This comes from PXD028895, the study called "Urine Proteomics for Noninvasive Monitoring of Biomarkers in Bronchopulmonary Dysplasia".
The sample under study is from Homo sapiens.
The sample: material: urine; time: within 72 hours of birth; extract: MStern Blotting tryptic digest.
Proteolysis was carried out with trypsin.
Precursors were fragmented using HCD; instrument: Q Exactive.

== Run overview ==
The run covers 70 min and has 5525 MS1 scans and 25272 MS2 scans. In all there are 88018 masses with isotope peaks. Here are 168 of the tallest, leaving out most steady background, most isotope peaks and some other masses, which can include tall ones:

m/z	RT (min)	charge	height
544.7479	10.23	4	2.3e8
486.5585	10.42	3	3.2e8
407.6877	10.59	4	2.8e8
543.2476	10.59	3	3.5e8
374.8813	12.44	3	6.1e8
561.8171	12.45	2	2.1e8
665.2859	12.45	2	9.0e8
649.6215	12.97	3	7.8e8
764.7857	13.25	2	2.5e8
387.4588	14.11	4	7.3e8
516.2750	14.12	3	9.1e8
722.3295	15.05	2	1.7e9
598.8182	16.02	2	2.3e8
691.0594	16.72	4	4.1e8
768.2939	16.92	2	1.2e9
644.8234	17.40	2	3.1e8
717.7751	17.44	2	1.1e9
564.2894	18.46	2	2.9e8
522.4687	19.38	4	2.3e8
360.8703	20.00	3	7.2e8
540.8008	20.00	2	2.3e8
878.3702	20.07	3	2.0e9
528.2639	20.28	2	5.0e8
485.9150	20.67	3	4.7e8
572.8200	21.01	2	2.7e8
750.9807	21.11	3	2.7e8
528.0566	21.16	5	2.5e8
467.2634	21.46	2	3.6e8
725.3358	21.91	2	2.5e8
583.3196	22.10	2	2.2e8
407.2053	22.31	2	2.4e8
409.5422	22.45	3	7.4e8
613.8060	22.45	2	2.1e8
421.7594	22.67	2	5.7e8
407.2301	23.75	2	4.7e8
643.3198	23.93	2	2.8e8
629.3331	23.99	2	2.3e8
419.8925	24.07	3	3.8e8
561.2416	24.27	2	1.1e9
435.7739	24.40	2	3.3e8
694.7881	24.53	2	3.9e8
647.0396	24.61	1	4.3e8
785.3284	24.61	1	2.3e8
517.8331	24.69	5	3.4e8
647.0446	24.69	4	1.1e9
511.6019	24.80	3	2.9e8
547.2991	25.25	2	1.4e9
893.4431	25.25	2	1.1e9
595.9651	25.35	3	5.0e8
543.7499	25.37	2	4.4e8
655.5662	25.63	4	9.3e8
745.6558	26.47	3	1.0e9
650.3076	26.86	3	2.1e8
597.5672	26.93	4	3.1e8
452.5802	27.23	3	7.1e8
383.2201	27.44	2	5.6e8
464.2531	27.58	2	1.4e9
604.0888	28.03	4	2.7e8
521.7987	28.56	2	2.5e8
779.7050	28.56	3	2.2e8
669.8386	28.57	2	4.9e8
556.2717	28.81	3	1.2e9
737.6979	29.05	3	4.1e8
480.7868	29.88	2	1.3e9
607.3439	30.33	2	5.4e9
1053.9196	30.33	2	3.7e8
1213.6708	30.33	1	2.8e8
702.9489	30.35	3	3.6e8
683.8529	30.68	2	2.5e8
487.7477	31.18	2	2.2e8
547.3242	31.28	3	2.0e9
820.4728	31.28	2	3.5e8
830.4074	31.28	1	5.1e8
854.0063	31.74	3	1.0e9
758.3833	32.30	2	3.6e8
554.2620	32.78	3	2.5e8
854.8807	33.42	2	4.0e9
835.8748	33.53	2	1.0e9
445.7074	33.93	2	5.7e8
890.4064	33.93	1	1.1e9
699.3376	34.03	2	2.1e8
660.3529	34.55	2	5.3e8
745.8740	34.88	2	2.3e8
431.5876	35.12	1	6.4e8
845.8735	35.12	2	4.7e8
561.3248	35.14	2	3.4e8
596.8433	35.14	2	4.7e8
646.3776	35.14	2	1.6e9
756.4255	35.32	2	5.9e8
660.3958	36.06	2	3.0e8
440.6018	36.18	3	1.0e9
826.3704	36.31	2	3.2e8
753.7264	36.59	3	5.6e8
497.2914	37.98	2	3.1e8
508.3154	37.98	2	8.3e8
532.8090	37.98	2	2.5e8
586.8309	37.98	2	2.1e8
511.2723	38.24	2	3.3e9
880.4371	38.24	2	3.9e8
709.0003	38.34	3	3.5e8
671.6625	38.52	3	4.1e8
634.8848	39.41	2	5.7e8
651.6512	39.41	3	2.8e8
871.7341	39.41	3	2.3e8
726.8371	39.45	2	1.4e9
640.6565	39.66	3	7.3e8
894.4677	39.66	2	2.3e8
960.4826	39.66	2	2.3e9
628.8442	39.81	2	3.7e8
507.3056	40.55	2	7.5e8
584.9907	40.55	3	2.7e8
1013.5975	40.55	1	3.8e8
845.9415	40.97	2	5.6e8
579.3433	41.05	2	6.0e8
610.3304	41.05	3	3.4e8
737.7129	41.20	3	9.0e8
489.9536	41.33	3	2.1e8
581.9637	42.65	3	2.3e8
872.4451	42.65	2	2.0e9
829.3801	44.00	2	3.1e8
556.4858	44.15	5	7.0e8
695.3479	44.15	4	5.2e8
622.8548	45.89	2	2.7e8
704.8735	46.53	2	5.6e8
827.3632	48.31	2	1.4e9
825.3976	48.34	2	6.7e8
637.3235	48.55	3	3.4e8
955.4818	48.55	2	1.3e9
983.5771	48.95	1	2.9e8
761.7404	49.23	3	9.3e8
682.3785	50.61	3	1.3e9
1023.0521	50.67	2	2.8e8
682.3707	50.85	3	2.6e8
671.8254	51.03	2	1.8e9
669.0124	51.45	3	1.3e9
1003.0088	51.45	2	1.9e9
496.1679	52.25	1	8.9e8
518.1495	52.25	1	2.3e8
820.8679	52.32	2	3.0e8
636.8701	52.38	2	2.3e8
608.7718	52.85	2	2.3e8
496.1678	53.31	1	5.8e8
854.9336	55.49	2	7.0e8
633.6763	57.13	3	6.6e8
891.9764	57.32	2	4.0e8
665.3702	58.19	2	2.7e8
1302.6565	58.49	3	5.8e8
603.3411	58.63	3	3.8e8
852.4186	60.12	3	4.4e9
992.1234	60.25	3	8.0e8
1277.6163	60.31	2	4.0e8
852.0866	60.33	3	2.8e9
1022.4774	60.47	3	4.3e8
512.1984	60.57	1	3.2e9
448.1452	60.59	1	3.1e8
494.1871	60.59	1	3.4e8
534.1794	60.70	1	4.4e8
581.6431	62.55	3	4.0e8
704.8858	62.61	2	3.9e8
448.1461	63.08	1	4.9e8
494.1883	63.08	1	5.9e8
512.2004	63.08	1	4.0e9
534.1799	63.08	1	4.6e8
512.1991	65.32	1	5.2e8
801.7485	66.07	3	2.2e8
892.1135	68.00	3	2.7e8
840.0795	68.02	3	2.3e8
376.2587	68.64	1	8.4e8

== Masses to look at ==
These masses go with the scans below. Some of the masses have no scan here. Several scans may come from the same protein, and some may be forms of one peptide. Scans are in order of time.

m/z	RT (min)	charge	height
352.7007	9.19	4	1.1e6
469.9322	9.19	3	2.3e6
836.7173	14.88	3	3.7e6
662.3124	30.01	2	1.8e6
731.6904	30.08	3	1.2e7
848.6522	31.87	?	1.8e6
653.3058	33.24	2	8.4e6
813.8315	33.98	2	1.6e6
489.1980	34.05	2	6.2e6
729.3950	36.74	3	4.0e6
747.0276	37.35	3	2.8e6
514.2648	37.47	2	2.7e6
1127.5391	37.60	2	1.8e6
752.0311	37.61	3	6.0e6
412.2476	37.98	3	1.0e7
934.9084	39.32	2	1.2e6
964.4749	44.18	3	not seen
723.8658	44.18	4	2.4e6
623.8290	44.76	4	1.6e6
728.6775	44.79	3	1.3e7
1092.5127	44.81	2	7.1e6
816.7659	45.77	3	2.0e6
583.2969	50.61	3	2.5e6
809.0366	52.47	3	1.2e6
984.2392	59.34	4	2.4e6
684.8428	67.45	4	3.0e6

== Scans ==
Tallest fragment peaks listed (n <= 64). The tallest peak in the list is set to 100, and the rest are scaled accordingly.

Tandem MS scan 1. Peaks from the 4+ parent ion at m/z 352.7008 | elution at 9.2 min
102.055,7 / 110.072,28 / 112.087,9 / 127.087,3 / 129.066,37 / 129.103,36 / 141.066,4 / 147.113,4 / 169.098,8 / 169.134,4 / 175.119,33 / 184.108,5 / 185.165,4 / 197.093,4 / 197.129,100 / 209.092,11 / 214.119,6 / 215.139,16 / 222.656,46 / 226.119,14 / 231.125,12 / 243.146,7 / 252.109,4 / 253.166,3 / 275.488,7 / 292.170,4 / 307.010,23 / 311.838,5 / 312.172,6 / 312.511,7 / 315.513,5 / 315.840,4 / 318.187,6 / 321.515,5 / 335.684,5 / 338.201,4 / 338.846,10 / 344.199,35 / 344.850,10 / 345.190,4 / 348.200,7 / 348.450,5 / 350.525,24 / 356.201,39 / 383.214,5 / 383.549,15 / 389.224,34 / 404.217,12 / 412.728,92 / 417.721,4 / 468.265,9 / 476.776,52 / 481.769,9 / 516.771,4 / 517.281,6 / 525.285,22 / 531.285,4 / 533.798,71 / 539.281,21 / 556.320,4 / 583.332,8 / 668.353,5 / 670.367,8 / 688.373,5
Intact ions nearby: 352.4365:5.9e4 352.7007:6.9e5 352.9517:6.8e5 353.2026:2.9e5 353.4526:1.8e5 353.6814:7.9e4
Ion assignments:
- 102.055: a1
- 110.072: immonium H
- 112.087: immonium R-NH3
- 175.119: y1
- 214.119: VN internal
- 215.139: a2
- 222.656: y3 2+
- 243.146: NK internal
- 252.109: HN internal
- 275.488: y6 3+
- 292.170: y9 4+
- 318.187: y7 3+
- 335.684: y5-NH3 2+
- 344.199: y5 2+
- 348.200: prec-H2O 4+
- 348.450: prec-H2O 4+ isotope
- 356.201: y8 3+
- 389.224: y9 3+
- 404.217: y6-NH3 2+
- 412.728: y6 2+
- 468.265: y7-NH3 2+
- 476.776: y7 2+
- 525.285: y8-NH3 2+
- 533.798: y8 2+
- 556.320: y4-NH3
- 583.332: y9 2+
- 670.367: y5-NH3
Best match: EIVNKHNELRR
ID confidence: 99%
Source protein: Cysteine-rich secretory protein 3 (CRISP3, P54108)

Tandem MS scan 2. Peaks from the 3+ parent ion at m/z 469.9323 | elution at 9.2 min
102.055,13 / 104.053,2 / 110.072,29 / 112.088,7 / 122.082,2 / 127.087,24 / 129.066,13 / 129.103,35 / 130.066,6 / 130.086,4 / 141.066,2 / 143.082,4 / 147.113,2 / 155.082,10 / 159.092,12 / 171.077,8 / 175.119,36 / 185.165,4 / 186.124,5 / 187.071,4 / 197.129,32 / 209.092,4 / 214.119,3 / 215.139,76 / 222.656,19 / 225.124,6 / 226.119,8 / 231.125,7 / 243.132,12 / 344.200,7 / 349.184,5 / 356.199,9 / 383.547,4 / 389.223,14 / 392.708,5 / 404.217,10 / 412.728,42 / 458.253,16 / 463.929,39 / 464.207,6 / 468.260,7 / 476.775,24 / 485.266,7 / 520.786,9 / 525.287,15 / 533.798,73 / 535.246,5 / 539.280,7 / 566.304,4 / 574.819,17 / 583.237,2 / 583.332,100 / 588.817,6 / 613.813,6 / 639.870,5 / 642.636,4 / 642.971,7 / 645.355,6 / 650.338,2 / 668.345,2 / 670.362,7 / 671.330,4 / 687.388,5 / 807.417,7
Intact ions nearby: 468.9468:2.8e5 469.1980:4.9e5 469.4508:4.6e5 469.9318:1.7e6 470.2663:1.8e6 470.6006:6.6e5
The same neutral mass as scan 1, at another charge and at about the same time. Recurring here: that scan's y3 2+, y5 2+, y6 2+, y7 2+, y8 2+, y8 3+, y9 2+ and y9 3+.
Ion assignments:
- 102.055: a1
- 110.072: immonium H
- 112.088: immonium R-NH3
- 175.119: y1
- 186.124: VN-CO internal
- 214.119: VN internal
- 215.139: a2
- 222.656: y3 2+
- 225.124: b2-H2O
- 243.132: b2
- 344.200: y5 2+
- 356.199: y8 3+
- 389.223: y9 3+
- 404.217: y6-NH3 2+
- 412.728: y6 2+
- 463.929: prec-H2O 3+
- 468.260: y7-NH3 2+
- 476.775: y7 2+
- 525.287: y8-NH3 2+
- 533.798: y8 2+
- 574.819: y9-NH3 2+
- 583.332: y9 2+
- 639.870: y10 2+
- 670.362: y5-NH3
- 687.388: y5
- 807.417: y6-NH3
Best match: EIVNKHNELRR
ID confidence: 99%
Source protein: Cysteine-rich secretory protein 3 (CRISP3, P54108)

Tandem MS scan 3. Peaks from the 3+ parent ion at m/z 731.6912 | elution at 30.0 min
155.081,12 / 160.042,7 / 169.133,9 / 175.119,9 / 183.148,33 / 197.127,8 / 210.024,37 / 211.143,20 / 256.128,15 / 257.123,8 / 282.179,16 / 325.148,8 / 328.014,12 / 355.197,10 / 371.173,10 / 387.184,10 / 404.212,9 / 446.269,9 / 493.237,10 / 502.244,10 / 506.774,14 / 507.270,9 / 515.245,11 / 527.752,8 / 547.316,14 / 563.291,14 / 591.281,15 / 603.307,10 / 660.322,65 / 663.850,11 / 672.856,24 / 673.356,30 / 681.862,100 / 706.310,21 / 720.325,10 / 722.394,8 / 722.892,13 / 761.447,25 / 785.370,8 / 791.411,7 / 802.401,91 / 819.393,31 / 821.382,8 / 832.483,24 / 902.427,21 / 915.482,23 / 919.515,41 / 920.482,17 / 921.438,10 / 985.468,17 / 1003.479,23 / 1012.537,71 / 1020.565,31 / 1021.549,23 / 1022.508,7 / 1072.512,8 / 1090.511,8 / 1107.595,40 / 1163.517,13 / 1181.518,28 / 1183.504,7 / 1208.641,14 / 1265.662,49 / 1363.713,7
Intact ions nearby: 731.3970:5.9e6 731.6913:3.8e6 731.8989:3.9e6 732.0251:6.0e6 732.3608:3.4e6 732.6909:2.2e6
Ion assignments:
- 257.123: GAQ internal
- 282.179: PLA internal
- 371.173: C(+57.02)PL internal
- 387.184: y3-NH3
- 404.212: y3
- 502.244: b10-H2O 2+
- 506.774: y10 2+
- 515.245: y4-NH3
- 563.291: a6
- 591.281: b6
- 603.307: y5
- 660.322: y6
- 706.310: b7
- 785.370: y8-NH3
- 802.401: y8
- 819.393: b8
- 902.427: b9-H2O
- 915.482: y9
- 1003.479: b10-H2O
- 1012.537: y10
- 1163.517: b11-H2O
- 1181.518: b11
Best match: VTGD(-18.01)HVDLTTC(+57.02)PLAAGAQQEK
ID confidence: 25%
Alternative assignments: VT(-18.01)GDHVDLTTC(+57.02)PLAAGAQQEK, 10%
The fragments leave the site open.
Source protein: Cystatin-M (CST6, Q15828), if the peptide is right

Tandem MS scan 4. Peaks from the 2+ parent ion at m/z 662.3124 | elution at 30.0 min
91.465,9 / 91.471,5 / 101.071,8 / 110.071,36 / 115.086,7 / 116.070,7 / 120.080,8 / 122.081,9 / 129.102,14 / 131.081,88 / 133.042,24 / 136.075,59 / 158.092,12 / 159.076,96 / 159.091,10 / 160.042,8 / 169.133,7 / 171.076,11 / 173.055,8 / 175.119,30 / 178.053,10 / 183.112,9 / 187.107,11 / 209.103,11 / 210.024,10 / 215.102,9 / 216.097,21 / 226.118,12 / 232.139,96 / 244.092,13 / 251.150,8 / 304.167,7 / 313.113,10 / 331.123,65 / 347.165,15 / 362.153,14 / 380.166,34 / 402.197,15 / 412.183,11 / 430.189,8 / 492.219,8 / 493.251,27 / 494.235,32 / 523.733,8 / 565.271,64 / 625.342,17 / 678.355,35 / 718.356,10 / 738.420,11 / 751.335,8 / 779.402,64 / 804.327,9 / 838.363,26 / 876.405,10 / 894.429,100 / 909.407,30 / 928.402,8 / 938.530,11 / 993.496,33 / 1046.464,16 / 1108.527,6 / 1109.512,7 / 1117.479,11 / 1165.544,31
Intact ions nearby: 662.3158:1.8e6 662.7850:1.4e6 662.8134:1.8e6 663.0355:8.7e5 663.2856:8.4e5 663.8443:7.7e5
Ion assignments:
- 120.080: immonium F
- 131.081: a2
- 158.092: y1-NH3
- 159.076: b2
- 173.055: GD internal
- 175.119: y1
- 187.107: DV-CO internal
- 215.102: DV internal
- 216.097: b3
- 232.139: y2
- 244.092: AGD internal
- 313.113: b4-H2O
- 331.123: b4
- 347.165: y3
- 402.197: a5
- 412.183: b5-H2O
- 430.189: b5
- 494.235: y4
- 565.271: y5
- 678.355: y6
- 779.402: y7
- 894.429: y8
- 993.496: y9
- 1108.527: y10
- 1165.544: y11
Best match: SAGDVDTLAFDGR
ID confidence: 99%
Source protein: Agrin (AGRN, O00468)

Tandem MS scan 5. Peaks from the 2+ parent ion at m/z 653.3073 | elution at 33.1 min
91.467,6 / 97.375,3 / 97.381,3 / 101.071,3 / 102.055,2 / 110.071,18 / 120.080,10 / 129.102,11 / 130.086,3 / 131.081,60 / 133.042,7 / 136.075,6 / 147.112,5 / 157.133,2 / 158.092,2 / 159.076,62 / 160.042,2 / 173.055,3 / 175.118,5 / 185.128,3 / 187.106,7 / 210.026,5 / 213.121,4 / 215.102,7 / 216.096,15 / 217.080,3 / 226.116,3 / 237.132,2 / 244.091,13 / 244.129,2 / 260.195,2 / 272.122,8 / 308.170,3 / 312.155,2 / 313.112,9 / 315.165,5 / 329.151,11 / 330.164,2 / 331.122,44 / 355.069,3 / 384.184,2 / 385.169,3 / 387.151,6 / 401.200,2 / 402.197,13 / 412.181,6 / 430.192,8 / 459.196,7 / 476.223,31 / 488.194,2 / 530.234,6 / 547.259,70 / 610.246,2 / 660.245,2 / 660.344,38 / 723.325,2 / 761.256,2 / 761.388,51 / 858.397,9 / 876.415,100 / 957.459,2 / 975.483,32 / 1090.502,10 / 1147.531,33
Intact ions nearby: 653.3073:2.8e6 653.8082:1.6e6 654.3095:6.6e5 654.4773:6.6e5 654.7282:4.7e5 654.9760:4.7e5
Compared with scan 4, the neutral mass is about 18.01 Da lighter. The peaks in common include scan 4's b2, b3, b4, b5 and y1. Shifted by that mass: scan 4's y3 to 329.151, y4 to 476.223, y5 to 547.259, y6 to 660.344, y7 to 761.388.
Ion assignments:
- 120.080: immonium F
- 131.081: a2
- 157.133: LA-CO internal
- 158.092: y1-NH3
- 159.076: b2
- 173.055: GD internal
- 175.118: y1
- 185.128: LA internal
- 187.106: DV-CO internal
- 215.102: DV internal
- 216.096: b3
- 217.080: DT internal
- 244.091: AGD internal
- 272.122: GDV internal
- 312.155: DTL-H2O internal
- 313.112: b4-H2O
- 329.151: y3
- 330.164: DTL internal
- 331.122: b4
- 387.151: GDVD internal
- 401.200: DTLA internal
- 402.197: a5
- 412.181: b5-H2O
- 430.192: b5
- 459.196: y4-NH3
- 476.223: y4
- 530.234: y5-NH3
- 547.259: y5
- 660.344: y6
- 761.388: y7
- 858.397: y8-H2O
- 876.415: y8
- 975.483: y9
- 1090.502: y10
- 1147.531: y11
Best match: SAGDVDTLAFD(-18.01)GR
ID confidence: 85%
Source protein: Agrin (AGRN, O00468)

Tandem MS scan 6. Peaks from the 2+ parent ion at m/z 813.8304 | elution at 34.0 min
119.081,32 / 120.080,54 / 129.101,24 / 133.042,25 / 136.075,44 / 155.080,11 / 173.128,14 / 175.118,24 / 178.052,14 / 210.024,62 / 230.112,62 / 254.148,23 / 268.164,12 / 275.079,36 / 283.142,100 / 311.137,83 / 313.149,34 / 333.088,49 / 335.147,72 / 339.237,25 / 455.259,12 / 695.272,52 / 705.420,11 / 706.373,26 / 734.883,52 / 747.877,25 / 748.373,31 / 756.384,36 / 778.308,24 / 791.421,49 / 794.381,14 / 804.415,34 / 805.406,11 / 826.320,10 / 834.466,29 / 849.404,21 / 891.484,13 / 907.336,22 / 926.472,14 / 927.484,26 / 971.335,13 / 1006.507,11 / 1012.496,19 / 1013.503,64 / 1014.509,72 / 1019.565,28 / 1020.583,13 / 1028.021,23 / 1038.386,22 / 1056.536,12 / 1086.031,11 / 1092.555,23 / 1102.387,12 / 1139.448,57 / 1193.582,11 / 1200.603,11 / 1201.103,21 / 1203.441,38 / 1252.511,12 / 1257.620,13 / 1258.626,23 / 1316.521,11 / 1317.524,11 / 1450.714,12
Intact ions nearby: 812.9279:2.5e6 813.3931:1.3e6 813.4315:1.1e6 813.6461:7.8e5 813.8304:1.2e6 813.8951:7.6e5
Ion assignments:
- 120.080: immonium F
- 133.042: immonium C(cam)
- 136.075: immonium Y
- 175.118: y1
- 283.142: a2
- 311.137: b2
- 335.147: y2
- 695.272: y6
- 778.308: y7-CH4SO
- 1038.386: y9-CH4SO
- 1102.387: y9
- 1203.441: y10
- 1316.521: y11
- 1317.524: y11 isotope
Best match: YFLTMEM(+15.99)GSTDC(+57.02)R
ID confidence: 50%
Alternative assignments: YFLTM(+15.99)EMGSTDC(+57.02)R, 45%
The fragments leave the site open.
Source protein: Cystatin-M (CST6, Q15828)

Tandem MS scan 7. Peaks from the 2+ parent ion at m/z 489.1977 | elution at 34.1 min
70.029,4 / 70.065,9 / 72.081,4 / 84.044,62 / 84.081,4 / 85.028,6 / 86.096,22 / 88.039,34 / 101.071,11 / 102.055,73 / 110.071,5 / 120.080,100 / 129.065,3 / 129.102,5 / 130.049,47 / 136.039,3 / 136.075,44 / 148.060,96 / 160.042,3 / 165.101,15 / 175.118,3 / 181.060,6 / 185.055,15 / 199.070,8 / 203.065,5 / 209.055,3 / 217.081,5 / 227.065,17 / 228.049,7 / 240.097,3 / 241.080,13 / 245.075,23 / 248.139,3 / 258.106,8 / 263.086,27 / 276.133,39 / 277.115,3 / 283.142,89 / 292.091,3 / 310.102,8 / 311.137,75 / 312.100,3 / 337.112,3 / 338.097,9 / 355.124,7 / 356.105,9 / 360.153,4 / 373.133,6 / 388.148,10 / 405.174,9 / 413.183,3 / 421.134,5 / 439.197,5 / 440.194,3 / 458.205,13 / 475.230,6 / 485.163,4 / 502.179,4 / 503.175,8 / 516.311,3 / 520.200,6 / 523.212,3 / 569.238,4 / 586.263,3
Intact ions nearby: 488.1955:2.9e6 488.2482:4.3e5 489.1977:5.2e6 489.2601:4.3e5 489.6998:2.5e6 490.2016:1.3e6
Ion assignments:
- 84.044: immonium E-H2O
- 88.039: immonium D
- 101.071: immonium Q
- 102.055: immonium E
- 120.080: immonium F
- 130.049: y1-H2O
- 136.075: immonium Y
- 148.060: y1
- 240.097: QE-H2O internal
- 245.075: y2-H2O
- 248.139: FQ-CO internal
- 258.106: QE internal
- 263.086: y2
- 276.133: FQ internal
- 283.142: a2
- 311.137: b2
- 355.124: QED-H2O internal
- 373.133: QED internal
- 405.174: FQE internal
- 439.197: YFQ internal
- 440.194: b3-H2O
- 458.205: b3
- 502.179: y4-H2O
- 520.200: FQED internal
- 569.238: b4-NH3
- 586.263: b4
Best match: FYFQEDE
ID confidence: 95%
Source protein: Interleukin-1 receptor antagonist protein (IL1RN, P18510)

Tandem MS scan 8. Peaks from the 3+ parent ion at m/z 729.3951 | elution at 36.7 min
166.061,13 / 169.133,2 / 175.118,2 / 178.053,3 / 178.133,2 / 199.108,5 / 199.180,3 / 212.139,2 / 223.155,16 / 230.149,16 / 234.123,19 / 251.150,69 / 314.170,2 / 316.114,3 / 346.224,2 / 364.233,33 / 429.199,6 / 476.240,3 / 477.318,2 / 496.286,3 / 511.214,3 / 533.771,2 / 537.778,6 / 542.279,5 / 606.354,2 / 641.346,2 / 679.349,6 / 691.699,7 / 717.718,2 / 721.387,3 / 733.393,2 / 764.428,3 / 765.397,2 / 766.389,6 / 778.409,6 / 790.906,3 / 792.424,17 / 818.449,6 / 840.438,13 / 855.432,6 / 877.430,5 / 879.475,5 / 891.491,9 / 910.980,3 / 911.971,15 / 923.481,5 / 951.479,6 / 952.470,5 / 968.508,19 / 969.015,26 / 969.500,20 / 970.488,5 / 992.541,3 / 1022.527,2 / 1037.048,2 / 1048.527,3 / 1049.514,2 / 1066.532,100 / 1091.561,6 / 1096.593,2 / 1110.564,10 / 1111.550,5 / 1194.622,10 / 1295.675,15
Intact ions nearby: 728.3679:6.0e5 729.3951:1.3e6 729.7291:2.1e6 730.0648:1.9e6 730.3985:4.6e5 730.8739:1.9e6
Ion assignments:
- 199.108: y2-H2O
- 212.139: TK-H2O internal
- 223.155: a2
- 230.149: TK internal
- 251.150: b2
- 314.170: y3
- 316.114: EDA internal
- 346.224: b3-H2O
- 364.233: b3
- 429.199: LEDA internal
- 476.240: y8-H2O 2+
- 477.318: b4
- 496.286: PELR internal
- 533.771: y9 2+
- 606.354: b5
- 691.699: y18 3+
- 721.387: b6
- 733.393: y13 2+
- 764.428: a7
- 790.906: y14 2+
- 792.424: b7
- 840.438: y7
- 855.432: y15 2+
- 891.491: b8
- 911.971: y16 2+
- 951.479: y8-H2O
- 968.508: y17 2+
- 969.015: y17 2+ isotope
- 992.541: b9
- 1037.048: y18 2+
- 1048.527: y9-H2O
- 1049.514: y9-NH3
- 1066.532: y9
- 1194.622: y10
- 1295.675: y11
Best match: LHLLEDAVTKPELRPC(+57.02)PTP
ID confidence: 99%
Source protein: Agrin (AGRN, O00468)

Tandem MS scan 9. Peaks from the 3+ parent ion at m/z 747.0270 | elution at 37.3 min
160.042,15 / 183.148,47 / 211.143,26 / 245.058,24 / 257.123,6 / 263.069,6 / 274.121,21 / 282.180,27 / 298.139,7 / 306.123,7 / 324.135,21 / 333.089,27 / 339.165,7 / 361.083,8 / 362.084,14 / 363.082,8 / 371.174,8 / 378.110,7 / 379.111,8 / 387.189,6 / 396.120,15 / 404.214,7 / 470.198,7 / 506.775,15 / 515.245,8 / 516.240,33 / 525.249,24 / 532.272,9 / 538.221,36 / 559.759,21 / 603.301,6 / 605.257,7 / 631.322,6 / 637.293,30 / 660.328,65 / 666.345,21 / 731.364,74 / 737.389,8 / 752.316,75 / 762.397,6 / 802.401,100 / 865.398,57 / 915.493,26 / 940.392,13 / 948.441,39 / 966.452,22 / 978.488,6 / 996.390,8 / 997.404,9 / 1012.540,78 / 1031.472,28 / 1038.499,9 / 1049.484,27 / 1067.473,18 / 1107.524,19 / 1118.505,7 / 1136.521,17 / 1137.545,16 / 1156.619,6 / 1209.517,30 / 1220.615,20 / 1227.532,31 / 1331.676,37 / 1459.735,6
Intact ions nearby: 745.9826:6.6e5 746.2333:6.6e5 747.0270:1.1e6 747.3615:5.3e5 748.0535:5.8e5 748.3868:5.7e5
Ion assignments:
- 183.148: PL-CO internal
- 211.143: PL internal
- 257.123: QQ internal
- 282.180: PLA internal
- 371.174: C(+57.02)PL internal
- 387.189: y3-NH3
- 404.214: y3
- 506.775: y10 2+
- 515.245: y4-NH3
- 525.249: b10-H2O 2+
- 532.272: y4
- 538.221: b5
- 603.301: y5
- 605.257: b11-H2O 2+
- 637.293: b6
- 660.328: y6
- 731.364: y7
- 752.316: b7
- 802.401: y8
- 865.398: b8
- 915.493: y9
- 948.441: b9-H2O
- 966.452: b9
- 1012.540: y10
- 1049.484: b10-H2O
- 1209.517: b11-H2O
- 1227.532: b11
Best match: (+27.99)-VTGDHVDLTTC(+57.02)PLAAGAQQEK
ID confidence: 70%
Alternative assignments: VT(+27.99)GDHVDLTTC(+57.02)PLAAGAQQEK, 10%
The fragments leave the site open.
Source protein: Cystatin-M (CST6, Q15828), if the peptide is right

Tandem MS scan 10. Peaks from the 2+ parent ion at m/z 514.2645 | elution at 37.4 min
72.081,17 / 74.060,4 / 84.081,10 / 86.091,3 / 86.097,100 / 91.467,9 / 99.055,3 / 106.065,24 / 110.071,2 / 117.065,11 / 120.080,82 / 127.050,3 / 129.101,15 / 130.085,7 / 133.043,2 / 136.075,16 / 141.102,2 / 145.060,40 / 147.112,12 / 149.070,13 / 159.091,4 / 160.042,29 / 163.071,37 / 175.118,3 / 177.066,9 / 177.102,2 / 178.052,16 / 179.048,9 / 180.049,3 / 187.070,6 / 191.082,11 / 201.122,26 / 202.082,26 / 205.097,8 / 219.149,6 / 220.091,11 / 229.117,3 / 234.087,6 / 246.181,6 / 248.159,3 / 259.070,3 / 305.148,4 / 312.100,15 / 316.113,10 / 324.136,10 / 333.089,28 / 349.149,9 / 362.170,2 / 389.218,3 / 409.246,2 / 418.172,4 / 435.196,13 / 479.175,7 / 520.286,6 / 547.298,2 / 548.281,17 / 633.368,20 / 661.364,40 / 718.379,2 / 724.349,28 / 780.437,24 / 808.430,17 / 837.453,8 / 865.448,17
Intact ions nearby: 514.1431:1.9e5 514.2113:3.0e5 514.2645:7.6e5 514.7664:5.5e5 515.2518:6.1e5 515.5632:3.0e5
Ion assignments:
- 86.097: immonium L/I
- 120.080: immonium F
- 136.075: immonium Y
- 145.060: y2-H2O
- 163.071: y2
- 177.102: FG-CO internal
- 201.122: DL-CO internal
- 202.082: y3-H2O
- 205.097: FG internal
- 220.091: y3
- 229.117: DL internal
- 349.149: y4-H2O
- 418.172: b3-NH3
- 435.196: b3
- 520.286: a4
- 548.281: b4
- 633.368: a5
- 661.364: b5
- 780.437: a6
- 808.430: b6
- 837.453: a7
- 865.448: b7
Best match: YRDLLFGSG
ID confidence: 98%
Source protein: Beta-hexosaminidase subunit alpha (HEXA, P06865)

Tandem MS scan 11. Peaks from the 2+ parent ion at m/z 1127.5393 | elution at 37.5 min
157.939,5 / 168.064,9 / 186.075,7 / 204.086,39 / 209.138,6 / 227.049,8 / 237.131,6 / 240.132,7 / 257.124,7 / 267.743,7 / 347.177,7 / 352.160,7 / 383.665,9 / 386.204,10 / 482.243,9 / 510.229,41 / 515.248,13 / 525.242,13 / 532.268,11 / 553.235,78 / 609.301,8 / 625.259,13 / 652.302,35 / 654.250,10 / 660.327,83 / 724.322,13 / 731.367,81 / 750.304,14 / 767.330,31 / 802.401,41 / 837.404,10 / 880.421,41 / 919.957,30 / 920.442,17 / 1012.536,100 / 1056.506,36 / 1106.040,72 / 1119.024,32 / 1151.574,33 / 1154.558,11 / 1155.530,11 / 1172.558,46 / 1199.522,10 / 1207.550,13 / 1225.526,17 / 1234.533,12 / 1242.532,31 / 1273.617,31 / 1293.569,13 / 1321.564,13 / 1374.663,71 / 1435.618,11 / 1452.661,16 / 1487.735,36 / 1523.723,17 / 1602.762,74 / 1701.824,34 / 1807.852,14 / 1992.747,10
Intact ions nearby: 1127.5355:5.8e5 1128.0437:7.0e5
Ion assignments:
- 209.138: HV-CO internal
- 237.131: HV internal
- 257.124: QQ internal
- 352.160: DHV internal
- 386.204: y3-H2O
- 515.248: y4-NH3
- 525.242: a5
- 532.268: y4
- 553.235: b5
- 652.302: b6
- 660.327: y6
- 731.367: y7
- 767.330: b7
- 802.401: y8
- 880.421: b8
- 919.957: y17 2+
- 1012.536: y10
- 1056.506: y20 2+
- 1119.024: prec-NH3 2+
- 1154.558: y11-H2O
- 1155.530: y11-NH3
- 1172.558: y11
- 1242.532: b11
- 1273.617: y12
- 1321.564: b12-H2O
- 1374.663: y13
- 1452.661: b13
- 1487.735: y14
- 1523.723: b14
- 1602.762: y15
- 1701.824: y16
Best match: (+43.01)-VTGDHVDLTTC(+57.02)PLAAGAQQEK
ID confidence: 85%
Source protein: Cystatin-M (CST6, Q15828)

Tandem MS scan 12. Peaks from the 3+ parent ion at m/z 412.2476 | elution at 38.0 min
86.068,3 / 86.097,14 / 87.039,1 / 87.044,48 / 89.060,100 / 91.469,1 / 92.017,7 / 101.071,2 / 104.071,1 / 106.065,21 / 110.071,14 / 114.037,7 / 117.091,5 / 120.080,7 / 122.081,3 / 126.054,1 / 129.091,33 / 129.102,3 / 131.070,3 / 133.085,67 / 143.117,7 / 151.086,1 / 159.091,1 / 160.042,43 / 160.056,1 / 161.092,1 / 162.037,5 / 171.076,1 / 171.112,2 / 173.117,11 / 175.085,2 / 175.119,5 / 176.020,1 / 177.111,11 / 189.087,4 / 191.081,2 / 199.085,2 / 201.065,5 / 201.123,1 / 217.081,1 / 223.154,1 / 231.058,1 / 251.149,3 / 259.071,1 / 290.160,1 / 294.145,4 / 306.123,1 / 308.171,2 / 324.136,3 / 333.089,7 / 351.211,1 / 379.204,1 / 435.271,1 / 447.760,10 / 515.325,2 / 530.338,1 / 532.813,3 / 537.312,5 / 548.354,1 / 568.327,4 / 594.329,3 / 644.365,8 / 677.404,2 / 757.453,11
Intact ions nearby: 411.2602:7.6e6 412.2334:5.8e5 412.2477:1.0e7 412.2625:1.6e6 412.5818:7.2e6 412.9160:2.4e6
Ion assignments:
- 86.097: immonium L/I
- 120.080: immonium F
- 129.102: y1-H2O
- 143.117: a2
- 171.112: b2
- 447.760: y7 2+
- 532.813: y9 2+
- 568.327: y10 2+
Best match: VAGIFPRLSFK
ID confidence: 85%
Source protein: Putative lipid scramblase CLPTM1 (CLPTM1, O96005)

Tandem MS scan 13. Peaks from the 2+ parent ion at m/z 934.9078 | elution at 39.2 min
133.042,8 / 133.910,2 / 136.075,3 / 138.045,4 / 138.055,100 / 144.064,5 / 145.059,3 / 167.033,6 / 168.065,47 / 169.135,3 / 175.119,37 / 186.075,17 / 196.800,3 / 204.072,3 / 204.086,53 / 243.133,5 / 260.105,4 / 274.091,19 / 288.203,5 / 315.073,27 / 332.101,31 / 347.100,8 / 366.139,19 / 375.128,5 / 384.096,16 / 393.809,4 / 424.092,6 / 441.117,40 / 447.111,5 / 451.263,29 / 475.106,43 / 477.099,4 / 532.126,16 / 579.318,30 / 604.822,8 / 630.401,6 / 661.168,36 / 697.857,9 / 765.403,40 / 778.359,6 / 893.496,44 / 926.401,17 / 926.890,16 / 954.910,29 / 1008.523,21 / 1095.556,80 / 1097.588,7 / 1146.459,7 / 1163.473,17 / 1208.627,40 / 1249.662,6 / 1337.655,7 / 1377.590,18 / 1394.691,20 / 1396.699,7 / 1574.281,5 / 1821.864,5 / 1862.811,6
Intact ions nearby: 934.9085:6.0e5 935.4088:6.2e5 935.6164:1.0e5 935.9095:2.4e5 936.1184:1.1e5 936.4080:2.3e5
Ion assignments:
- 133.042: a1
- 136.075: immonium Y
- 175.119: y1
- 243.133: EI internal
- 288.203: y2
- 315.073: b3
- 347.100: C(+57.02)GE internal
- 447.111: a4
- 451.263: y3
- 475.106: b4
- 532.126: b5
- 579.318: y4
- 604.822: y9 2+
- 661.168: b6
- 697.857: y11 2+
- 765.403: y5
- 893.496: y6
- 926.401: prec-NH3 2+
- 1008.523: y7
- 1095.556: y8
- 1208.627: y9
- 1394.691: y11
Best match: C(+57.02)GN(-17.03)C(+57.02)GEISDKWQYIR
ID confidence: 75%
Source protein: CXXC motif containing zinc binding protein (CZIB, Q9NWV4), if the peptide is right

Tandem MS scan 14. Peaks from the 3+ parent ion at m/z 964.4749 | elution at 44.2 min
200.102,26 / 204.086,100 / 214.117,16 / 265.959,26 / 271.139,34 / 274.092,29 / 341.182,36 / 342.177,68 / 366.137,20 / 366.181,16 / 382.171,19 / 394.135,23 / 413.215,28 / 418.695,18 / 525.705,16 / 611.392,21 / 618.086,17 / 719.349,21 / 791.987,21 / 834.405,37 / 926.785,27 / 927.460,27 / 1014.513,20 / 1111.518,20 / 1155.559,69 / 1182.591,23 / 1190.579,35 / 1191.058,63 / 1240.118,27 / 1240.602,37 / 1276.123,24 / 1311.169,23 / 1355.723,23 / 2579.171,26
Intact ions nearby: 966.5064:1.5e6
Ion assignments:
- 271.139: b3
- 342.177: b4
- 413.215: b5
- 611.392: y5
- 1111.518: y18 2+
- 1190.579: y20 2+
- 1240.118: y21 2+
- 1311.169: y23 2+
- 1355.723: y10
Best match: AAQAAVASYNMGSNSIYYFRDTHIIK
ID confidence: 90%
Source protein: Cystatin-M (CST6, Q15828)

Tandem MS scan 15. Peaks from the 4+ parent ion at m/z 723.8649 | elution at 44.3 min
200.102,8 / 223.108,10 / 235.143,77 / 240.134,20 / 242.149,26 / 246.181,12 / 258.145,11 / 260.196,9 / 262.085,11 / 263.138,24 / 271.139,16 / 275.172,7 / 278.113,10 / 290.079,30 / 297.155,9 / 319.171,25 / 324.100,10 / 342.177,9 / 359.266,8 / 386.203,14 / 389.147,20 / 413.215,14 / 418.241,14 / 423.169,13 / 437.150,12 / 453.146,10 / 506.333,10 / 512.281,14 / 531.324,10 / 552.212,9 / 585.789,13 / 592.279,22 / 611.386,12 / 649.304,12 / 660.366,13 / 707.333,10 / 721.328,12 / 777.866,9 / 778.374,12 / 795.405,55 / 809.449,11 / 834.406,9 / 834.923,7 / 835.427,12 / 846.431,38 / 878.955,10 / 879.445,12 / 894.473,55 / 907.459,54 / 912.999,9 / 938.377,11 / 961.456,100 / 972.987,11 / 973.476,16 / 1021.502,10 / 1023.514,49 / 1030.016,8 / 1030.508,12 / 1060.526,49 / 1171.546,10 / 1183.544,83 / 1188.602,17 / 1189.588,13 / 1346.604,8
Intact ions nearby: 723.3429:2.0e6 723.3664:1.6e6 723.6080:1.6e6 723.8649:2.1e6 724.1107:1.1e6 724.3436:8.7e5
Ion assignments:
- 260.196: y2
- 271.139: b3
- 342.177: b4
- 413.215: b5
- 512.281: b6
- 611.386: y5
- 835.427: y13 2+
- 878.955: y14 2+
- 907.459: y15 2+
- 972.987: y16 2+
- 1021.502: y17-NH3 2+
- 1030.016: y17 2+
Best match: AAQAAVASYNMGSNSIYYFRDTHIIK isolated at M+1
ID confidence: 85%
Alternative assignments: AAQAAVASYN(+0.98)MGSNSIYYFRDTHIIK, 5%
Deamidation and a 13C precursor both add about 1 Da.
Source protein: Cystatin-M (CST6, Q15828)

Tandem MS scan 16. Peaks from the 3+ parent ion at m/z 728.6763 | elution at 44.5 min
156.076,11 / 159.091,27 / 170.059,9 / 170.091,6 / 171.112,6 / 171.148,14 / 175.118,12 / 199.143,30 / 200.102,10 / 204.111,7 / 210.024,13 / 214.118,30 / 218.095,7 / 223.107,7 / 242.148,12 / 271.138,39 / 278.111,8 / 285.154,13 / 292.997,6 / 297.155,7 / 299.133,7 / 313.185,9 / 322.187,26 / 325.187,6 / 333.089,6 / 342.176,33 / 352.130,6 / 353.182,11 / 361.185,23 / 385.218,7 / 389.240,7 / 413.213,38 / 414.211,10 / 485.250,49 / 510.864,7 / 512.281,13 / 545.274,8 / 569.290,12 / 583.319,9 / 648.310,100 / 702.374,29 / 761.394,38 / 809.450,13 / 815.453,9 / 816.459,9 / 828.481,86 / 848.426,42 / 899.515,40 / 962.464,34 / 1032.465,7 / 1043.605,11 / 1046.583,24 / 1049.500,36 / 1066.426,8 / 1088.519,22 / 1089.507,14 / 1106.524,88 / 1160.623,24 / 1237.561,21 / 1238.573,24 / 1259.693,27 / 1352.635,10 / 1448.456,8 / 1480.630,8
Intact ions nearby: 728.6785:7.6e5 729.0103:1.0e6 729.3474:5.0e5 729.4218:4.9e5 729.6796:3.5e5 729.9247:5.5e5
Against scan 14, this peptide measures about 707.40 Da lighter. Recurring here: scan 14's b3, b4 and b5.
Ion assignments:
- 171.112: AV internal
- 175.118: y1
- 200.102: AQ internal
- 242.148: AAV internal
- 271.138: b3
- 278.111: YN internal
- 313.185: AAVA internal
- 322.187: y2
- 342.176: b4
- 385.218: a5
- 413.213: b5
- 485.250: y3
- 512.281: b6
- 583.319: b7
- 648.310: y4
- 761.394: y5
- 848.426: y6
- 962.464: y7
- 1032.465: y8-NH3
- 1049.500: y8
- 1088.519: y9-H2O
- 1106.524: y9
- 1237.561: y10
- 1238.573: y10 isotope
Best match: AAQAAVASYNMGSNSIYYFR
ID confidence: 99%
Source protein: Cystatin-M (CST6, Q15828)

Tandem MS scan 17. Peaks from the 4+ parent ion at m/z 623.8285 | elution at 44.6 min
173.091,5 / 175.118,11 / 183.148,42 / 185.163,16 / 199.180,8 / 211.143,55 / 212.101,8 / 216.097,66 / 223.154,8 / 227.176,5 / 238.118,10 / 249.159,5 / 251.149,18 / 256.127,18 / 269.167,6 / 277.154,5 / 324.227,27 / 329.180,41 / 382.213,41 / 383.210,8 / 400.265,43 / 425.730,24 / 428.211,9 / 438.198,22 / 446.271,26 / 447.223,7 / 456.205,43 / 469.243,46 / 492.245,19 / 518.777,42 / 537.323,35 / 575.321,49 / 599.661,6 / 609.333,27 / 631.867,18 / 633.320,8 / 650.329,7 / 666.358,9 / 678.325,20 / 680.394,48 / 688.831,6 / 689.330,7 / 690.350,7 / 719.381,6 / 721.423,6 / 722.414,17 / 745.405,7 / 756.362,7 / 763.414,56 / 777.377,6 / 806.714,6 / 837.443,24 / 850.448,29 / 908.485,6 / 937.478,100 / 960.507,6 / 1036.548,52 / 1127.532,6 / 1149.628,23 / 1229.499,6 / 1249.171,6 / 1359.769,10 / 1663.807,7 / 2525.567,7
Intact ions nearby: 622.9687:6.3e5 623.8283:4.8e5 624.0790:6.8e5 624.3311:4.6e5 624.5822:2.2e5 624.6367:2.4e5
Ion assignments:
- 173.091: TA internal
- 175.118: y1
- 183.148: PL-CO internal
- 199.180: LL-CO internal
- 211.143: PL internal
- 216.097: b2
- 227.176: LL internal
- 238.118: PGT-H2O internal
- 249.159: LY-CO internal
- 256.127: PGT internal
- 269.167: y4 2+
- 277.154: LY internal
- 324.227: PLL internal
- 329.180: b3
- 382.213: y6 2+
- 400.265: y3
- 425.730: y7 2+
- 456.205: PGTAE internal
- 469.243: y8 2+
- 492.245: b4
- 518.777: y9 2+
- 537.323: y4
- 575.321: y10 2+
- 631.867: y11 2+
- 650.329: a5
- 666.358: y5
- 678.325: b5
- 680.394: y12 2+
- 745.405: y6-H2O
- 763.414: y6
- 850.448: y7
- 937.478: y8
- 1036.548: y9
- 1149.628: y10
- 1359.769: y12
Best match: TNLYWPGTAEPLLVSSPEHPKR
ID confidence: 99%
Source protein: N-sulphoglucosamine sulphohydrolase (SGSH, P51688)

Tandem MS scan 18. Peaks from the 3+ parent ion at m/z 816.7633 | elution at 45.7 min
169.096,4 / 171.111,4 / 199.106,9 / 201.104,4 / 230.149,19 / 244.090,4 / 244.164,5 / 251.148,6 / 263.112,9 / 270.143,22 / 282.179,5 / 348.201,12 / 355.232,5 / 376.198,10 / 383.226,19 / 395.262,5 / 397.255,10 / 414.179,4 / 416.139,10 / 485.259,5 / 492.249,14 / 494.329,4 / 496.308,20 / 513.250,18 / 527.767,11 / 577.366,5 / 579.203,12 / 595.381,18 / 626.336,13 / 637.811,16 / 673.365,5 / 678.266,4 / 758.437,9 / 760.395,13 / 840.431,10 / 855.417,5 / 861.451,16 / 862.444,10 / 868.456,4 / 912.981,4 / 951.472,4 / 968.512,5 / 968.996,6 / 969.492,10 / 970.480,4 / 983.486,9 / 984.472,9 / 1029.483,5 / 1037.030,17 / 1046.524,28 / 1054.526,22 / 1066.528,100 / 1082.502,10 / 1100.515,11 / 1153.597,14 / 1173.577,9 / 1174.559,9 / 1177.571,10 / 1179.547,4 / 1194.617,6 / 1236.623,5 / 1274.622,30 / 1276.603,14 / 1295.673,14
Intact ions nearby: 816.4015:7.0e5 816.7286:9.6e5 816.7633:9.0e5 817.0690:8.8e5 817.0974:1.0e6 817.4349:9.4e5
Against scan 8, the neutral mass is about 262.10 Da heavier. The peaks in common include scan 8's y7, y9, y10, y11, y15 2+, y17 2+ and y18 2+. Shifted by that mass: that scan's b2 to 513.250 (b4 here), b3 to 626.336 (b5 here), b5 to 868.456 (b7 here), b6 to 983.486 (b8 here), b7 to 1054.526 (b9 here).
Ion assignments:
- 171.111: AV internal
- 199.106: y2-H2O
- 230.149: TK internal
- 251.148: LH internal
- 263.112: b2
- 348.201: a3
- 376.198: b3
- 485.259: a4
- 492.249: b8 2+
- 513.250: b4
- 527.767: b9 2+
- 626.336: b5
- 840.431: y7
- 855.417: y15 2+
- 861.451: b15 2+
- 868.456: b7
- 951.472: y8-H2O
- 968.512: y17 2+
- 969.492: y8
- 983.486: b8
- 1037.030: y18 2+
- 1054.526: b9
- 1066.528: y9
- 1153.597: b10
- 1177.571: y10-NH3
- 1194.617: y10
- 1236.623: b11-H2O
- 1295.673: y11
Best match: (+27.99)-HPLHLLEDAVTKPELRPC(+57.02)PTP
ID confidence: 80%
Source protein: Agrin (AGRN, O00468), if the peptide is right

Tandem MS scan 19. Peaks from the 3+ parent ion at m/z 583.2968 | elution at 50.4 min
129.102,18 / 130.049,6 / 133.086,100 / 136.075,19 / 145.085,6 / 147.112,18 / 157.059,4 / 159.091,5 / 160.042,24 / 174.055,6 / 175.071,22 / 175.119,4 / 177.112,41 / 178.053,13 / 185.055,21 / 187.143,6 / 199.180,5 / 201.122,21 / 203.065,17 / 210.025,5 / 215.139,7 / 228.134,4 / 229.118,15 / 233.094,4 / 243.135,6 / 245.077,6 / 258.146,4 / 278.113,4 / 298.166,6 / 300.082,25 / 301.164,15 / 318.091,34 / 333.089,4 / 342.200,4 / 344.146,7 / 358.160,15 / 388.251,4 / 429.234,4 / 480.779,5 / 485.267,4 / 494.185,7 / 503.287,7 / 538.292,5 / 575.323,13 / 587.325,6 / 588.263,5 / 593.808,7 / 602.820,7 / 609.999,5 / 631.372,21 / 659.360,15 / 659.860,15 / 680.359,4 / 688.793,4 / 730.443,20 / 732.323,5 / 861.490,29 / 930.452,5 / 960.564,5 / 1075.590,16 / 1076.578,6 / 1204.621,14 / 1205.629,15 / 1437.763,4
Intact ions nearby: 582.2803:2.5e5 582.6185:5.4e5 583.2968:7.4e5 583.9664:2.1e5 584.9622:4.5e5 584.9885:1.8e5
Ion assignments:
- 129.102: y1-H2O
- 147.112: y1
- 175.071: a2
- 185.055: b2-H2O
- 203.065: b2
- 258.146: y2-NH3
- 300.082: b3-H2O
- 318.091: b3
- 342.200: DII internal
- 344.146: EDV internal
- 358.160: IED internal
- 388.251: y3
- 429.234: SDII internal
- 480.779: y8 2+
- 485.267: y4-H2O
- 503.287: y4
- 538.292: y9 2+
- 593.808: y10-H2O 2+
- 602.820: y10 2+
- 631.372: y5
- 659.360: y11 2+
- 659.860: y11 2+ isotope
- 730.443: y6
- 861.490: y7
- 960.564: y8
- 1075.590: y9
- 1204.621: y10
- 1205.629: y10 isotope
Best match: DSDIIEDVMVKDLQK
ID confidence: 99%
Source protein: Endonuclease domain-containing 1 protein (ENDOD1, O94919)

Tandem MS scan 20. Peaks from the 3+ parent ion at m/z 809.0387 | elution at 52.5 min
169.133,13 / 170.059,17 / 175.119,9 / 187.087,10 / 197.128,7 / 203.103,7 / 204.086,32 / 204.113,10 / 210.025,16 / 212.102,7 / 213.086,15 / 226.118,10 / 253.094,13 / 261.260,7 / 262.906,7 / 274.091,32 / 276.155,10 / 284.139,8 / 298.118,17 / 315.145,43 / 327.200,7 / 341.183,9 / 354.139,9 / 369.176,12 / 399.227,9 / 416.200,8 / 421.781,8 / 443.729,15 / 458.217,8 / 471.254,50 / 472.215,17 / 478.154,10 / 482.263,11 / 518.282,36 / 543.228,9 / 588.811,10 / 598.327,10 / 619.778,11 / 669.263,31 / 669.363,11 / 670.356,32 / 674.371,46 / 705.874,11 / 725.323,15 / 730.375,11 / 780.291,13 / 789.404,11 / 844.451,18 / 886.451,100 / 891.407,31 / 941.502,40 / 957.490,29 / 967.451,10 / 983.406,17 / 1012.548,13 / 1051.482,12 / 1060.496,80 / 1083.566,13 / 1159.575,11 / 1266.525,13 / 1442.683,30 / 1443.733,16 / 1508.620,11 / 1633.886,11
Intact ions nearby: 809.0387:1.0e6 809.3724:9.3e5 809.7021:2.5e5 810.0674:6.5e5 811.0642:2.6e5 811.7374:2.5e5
Ion assignments:
- 203.103: y3 2+
- 276.155: y2
- 298.118: b2-NH3
- 315.145: b2
- 354.139: THD internal
- 369.176: PDGV internal
- 399.227: GVLE internal
- 443.729: y8 2+
- 482.263: PDGVL internal
- 518.282: y4
- 674.371: y6
- 789.404: y7
- 886.451: y8
- 957.490: y9
- 983.406: b7
- 1060.496: y10
- 1159.575: y11
- 1266.525: b9
Best match: WQWETHDPWVCAPDGVLEEK
ID confidence: 99%
Source protein: N-sulphoglucosamine sulphohydrolase (SGSH, P51688)

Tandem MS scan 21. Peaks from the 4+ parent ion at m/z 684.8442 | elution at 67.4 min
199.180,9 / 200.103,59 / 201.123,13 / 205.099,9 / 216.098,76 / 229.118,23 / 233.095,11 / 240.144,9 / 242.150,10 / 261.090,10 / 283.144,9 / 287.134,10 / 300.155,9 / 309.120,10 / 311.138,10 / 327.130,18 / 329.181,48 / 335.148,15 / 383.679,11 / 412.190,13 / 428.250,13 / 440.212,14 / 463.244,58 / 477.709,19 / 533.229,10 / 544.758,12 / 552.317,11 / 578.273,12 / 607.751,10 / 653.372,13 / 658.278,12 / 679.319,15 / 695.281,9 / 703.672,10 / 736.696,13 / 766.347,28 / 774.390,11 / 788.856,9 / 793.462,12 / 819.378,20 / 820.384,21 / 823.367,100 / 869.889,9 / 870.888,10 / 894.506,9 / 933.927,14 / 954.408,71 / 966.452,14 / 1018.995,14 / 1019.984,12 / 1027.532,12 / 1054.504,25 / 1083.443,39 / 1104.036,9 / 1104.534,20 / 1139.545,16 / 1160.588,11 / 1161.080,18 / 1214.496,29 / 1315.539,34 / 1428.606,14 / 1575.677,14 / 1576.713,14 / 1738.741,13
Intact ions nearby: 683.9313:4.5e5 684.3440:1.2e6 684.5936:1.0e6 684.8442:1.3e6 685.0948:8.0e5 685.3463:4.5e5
Ion assignments:
- 200.103: b2
- 205.099: TM-CO internal
- 216.098: QS internal
- 233.095: TM internal
- 242.150: QL internal
- 261.090: ME internal
- 283.144: YF-CO internal
- 287.134: b3
- 311.138: YF internal
- 329.181: SQL internal
- 383.679: y6 2+
- 412.190: y7 2+
- 428.250: SQLV internal
- 463.244: y3
- 477.709: y8 2+
- 533.229: y9-H2O 2+
- 552.317: IKYF internal
- 578.273: y4
- 607.751: y10 2+
- 658.278: y11 2+
- 679.319: y5
- 766.347: y6
- 823.367: y7
- 869.889: y14 2+
- 933.927: y15 2+
- 954.408: y8
- 1018.995: y17 2+
- 1019.984: b19-NH3 2+
- 1054.504: y18 2+
- 1083.443: y9
- 1104.036: y19 2+
- 1104.534: y19 2+ isotope
- 1160.588: y20 2+
- 1161.080: y20 2+ isotope
- 1214.496: y10
- 1315.539: y11
- 1428.606: y12
- 1575.677: y13
- 1738.741: y14
Best match: AQSQLVAGIKYFLTMEMGSTDC(+57.02)RK isolated at M+2
ID confidence: 99%
Source protein: Cystatin-M (CST6, Q15828)

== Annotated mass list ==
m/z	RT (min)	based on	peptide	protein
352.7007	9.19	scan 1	EIVNKHNELRR	CRISP3
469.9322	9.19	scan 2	EIVNKHNELRR	CRISP3
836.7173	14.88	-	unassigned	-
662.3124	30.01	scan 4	SAGDVDTLAFDGR	AGRN
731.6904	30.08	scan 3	VTGD(-18.01)HVDLTTC(+57.02)PLAAGAQQEK (only a guess)	CST6, if the peptide is right
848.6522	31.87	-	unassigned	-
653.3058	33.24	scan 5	SAGDVDTLAFD(-18.01)GR	AGRN
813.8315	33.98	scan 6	YFLTMEM(+15.99)GSTDC(+57.02)R (site uncertain)	CST6
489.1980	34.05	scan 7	FYFQEDE	IL1RN
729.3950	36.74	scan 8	LHLLEDAVTKPELRPC(+57.02)PTP	AGRN
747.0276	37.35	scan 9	(+27.99)-VTGDHVDLTTC(+57.02)PLAAGAQQEK (uncertain)	CST6, if the peptide is right
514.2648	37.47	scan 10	YRDLLFGSG	HEXA
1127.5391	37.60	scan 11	(+43.01)-VTGDHVDLTTC(+57.02)PLAAGAQQEK	CST6
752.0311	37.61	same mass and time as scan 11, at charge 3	(+43.01)-VTGDHVDLTTC(+57.02)PLAAGAQQEK	CST6
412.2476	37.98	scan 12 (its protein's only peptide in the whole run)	VAGIFPRLSFK	CLPTM1 (rests on one peptide)
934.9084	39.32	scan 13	C(+57.02)GN(-17.03)C(+57.02)GEISDKWQYIR (uncertain)	CZIB, if the peptide is right
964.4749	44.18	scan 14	AAQAAVASYNMGSNSIYYFRDTHIIK	CST6
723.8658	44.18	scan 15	AAQAAVASYNMGSNSIYYFRDTHIIK isolated at M+1	CST6
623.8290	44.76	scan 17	TNLYWPGTAEPLLVSSPEHPKR	SGSH
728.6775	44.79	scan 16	AAQAAVASYNMGSNSIYYFR	CST6
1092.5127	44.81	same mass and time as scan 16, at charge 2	AAQAAVASYNMGSNSIYYFR	CST6
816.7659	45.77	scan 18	(+27.99)-HPLHLLEDAVTKPELRPC(+57.02)PTP (uncertain)	AGRN, if the peptide is right
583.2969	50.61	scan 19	DSDIIEDVMVKDLQK	ENDOD1
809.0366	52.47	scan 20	WQWETHDPWVCAPDGVLEEK	SGSH
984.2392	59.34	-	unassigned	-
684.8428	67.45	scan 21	AQSQLVAGIKYFLTMEMGSTDC(+57.02)RK isolated at M+2	CST6

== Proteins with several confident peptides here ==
- Scans 4, 5 and 8: 2 peptides of Agrin (AGRN, O00468). These scans cover residues 1864-1876 and 2050-2068 of its 2068 residues. Scan 18 may belong here too.
- Scans 6, 11, 14, 15, 16 and 21: 5 peptides of Cystatin-M (CST6, Q15828). These scans cover residues 51-100 and 103-123 of its 149 residues. Scans 3 and 9 may belong here too.
- Scans 17 and 20: 2 peptides of N-sulphoglucosamine sulphohydrolase (SGSH, P51688). These scans cover residues 283-304 and 471-490 of its 502 residues.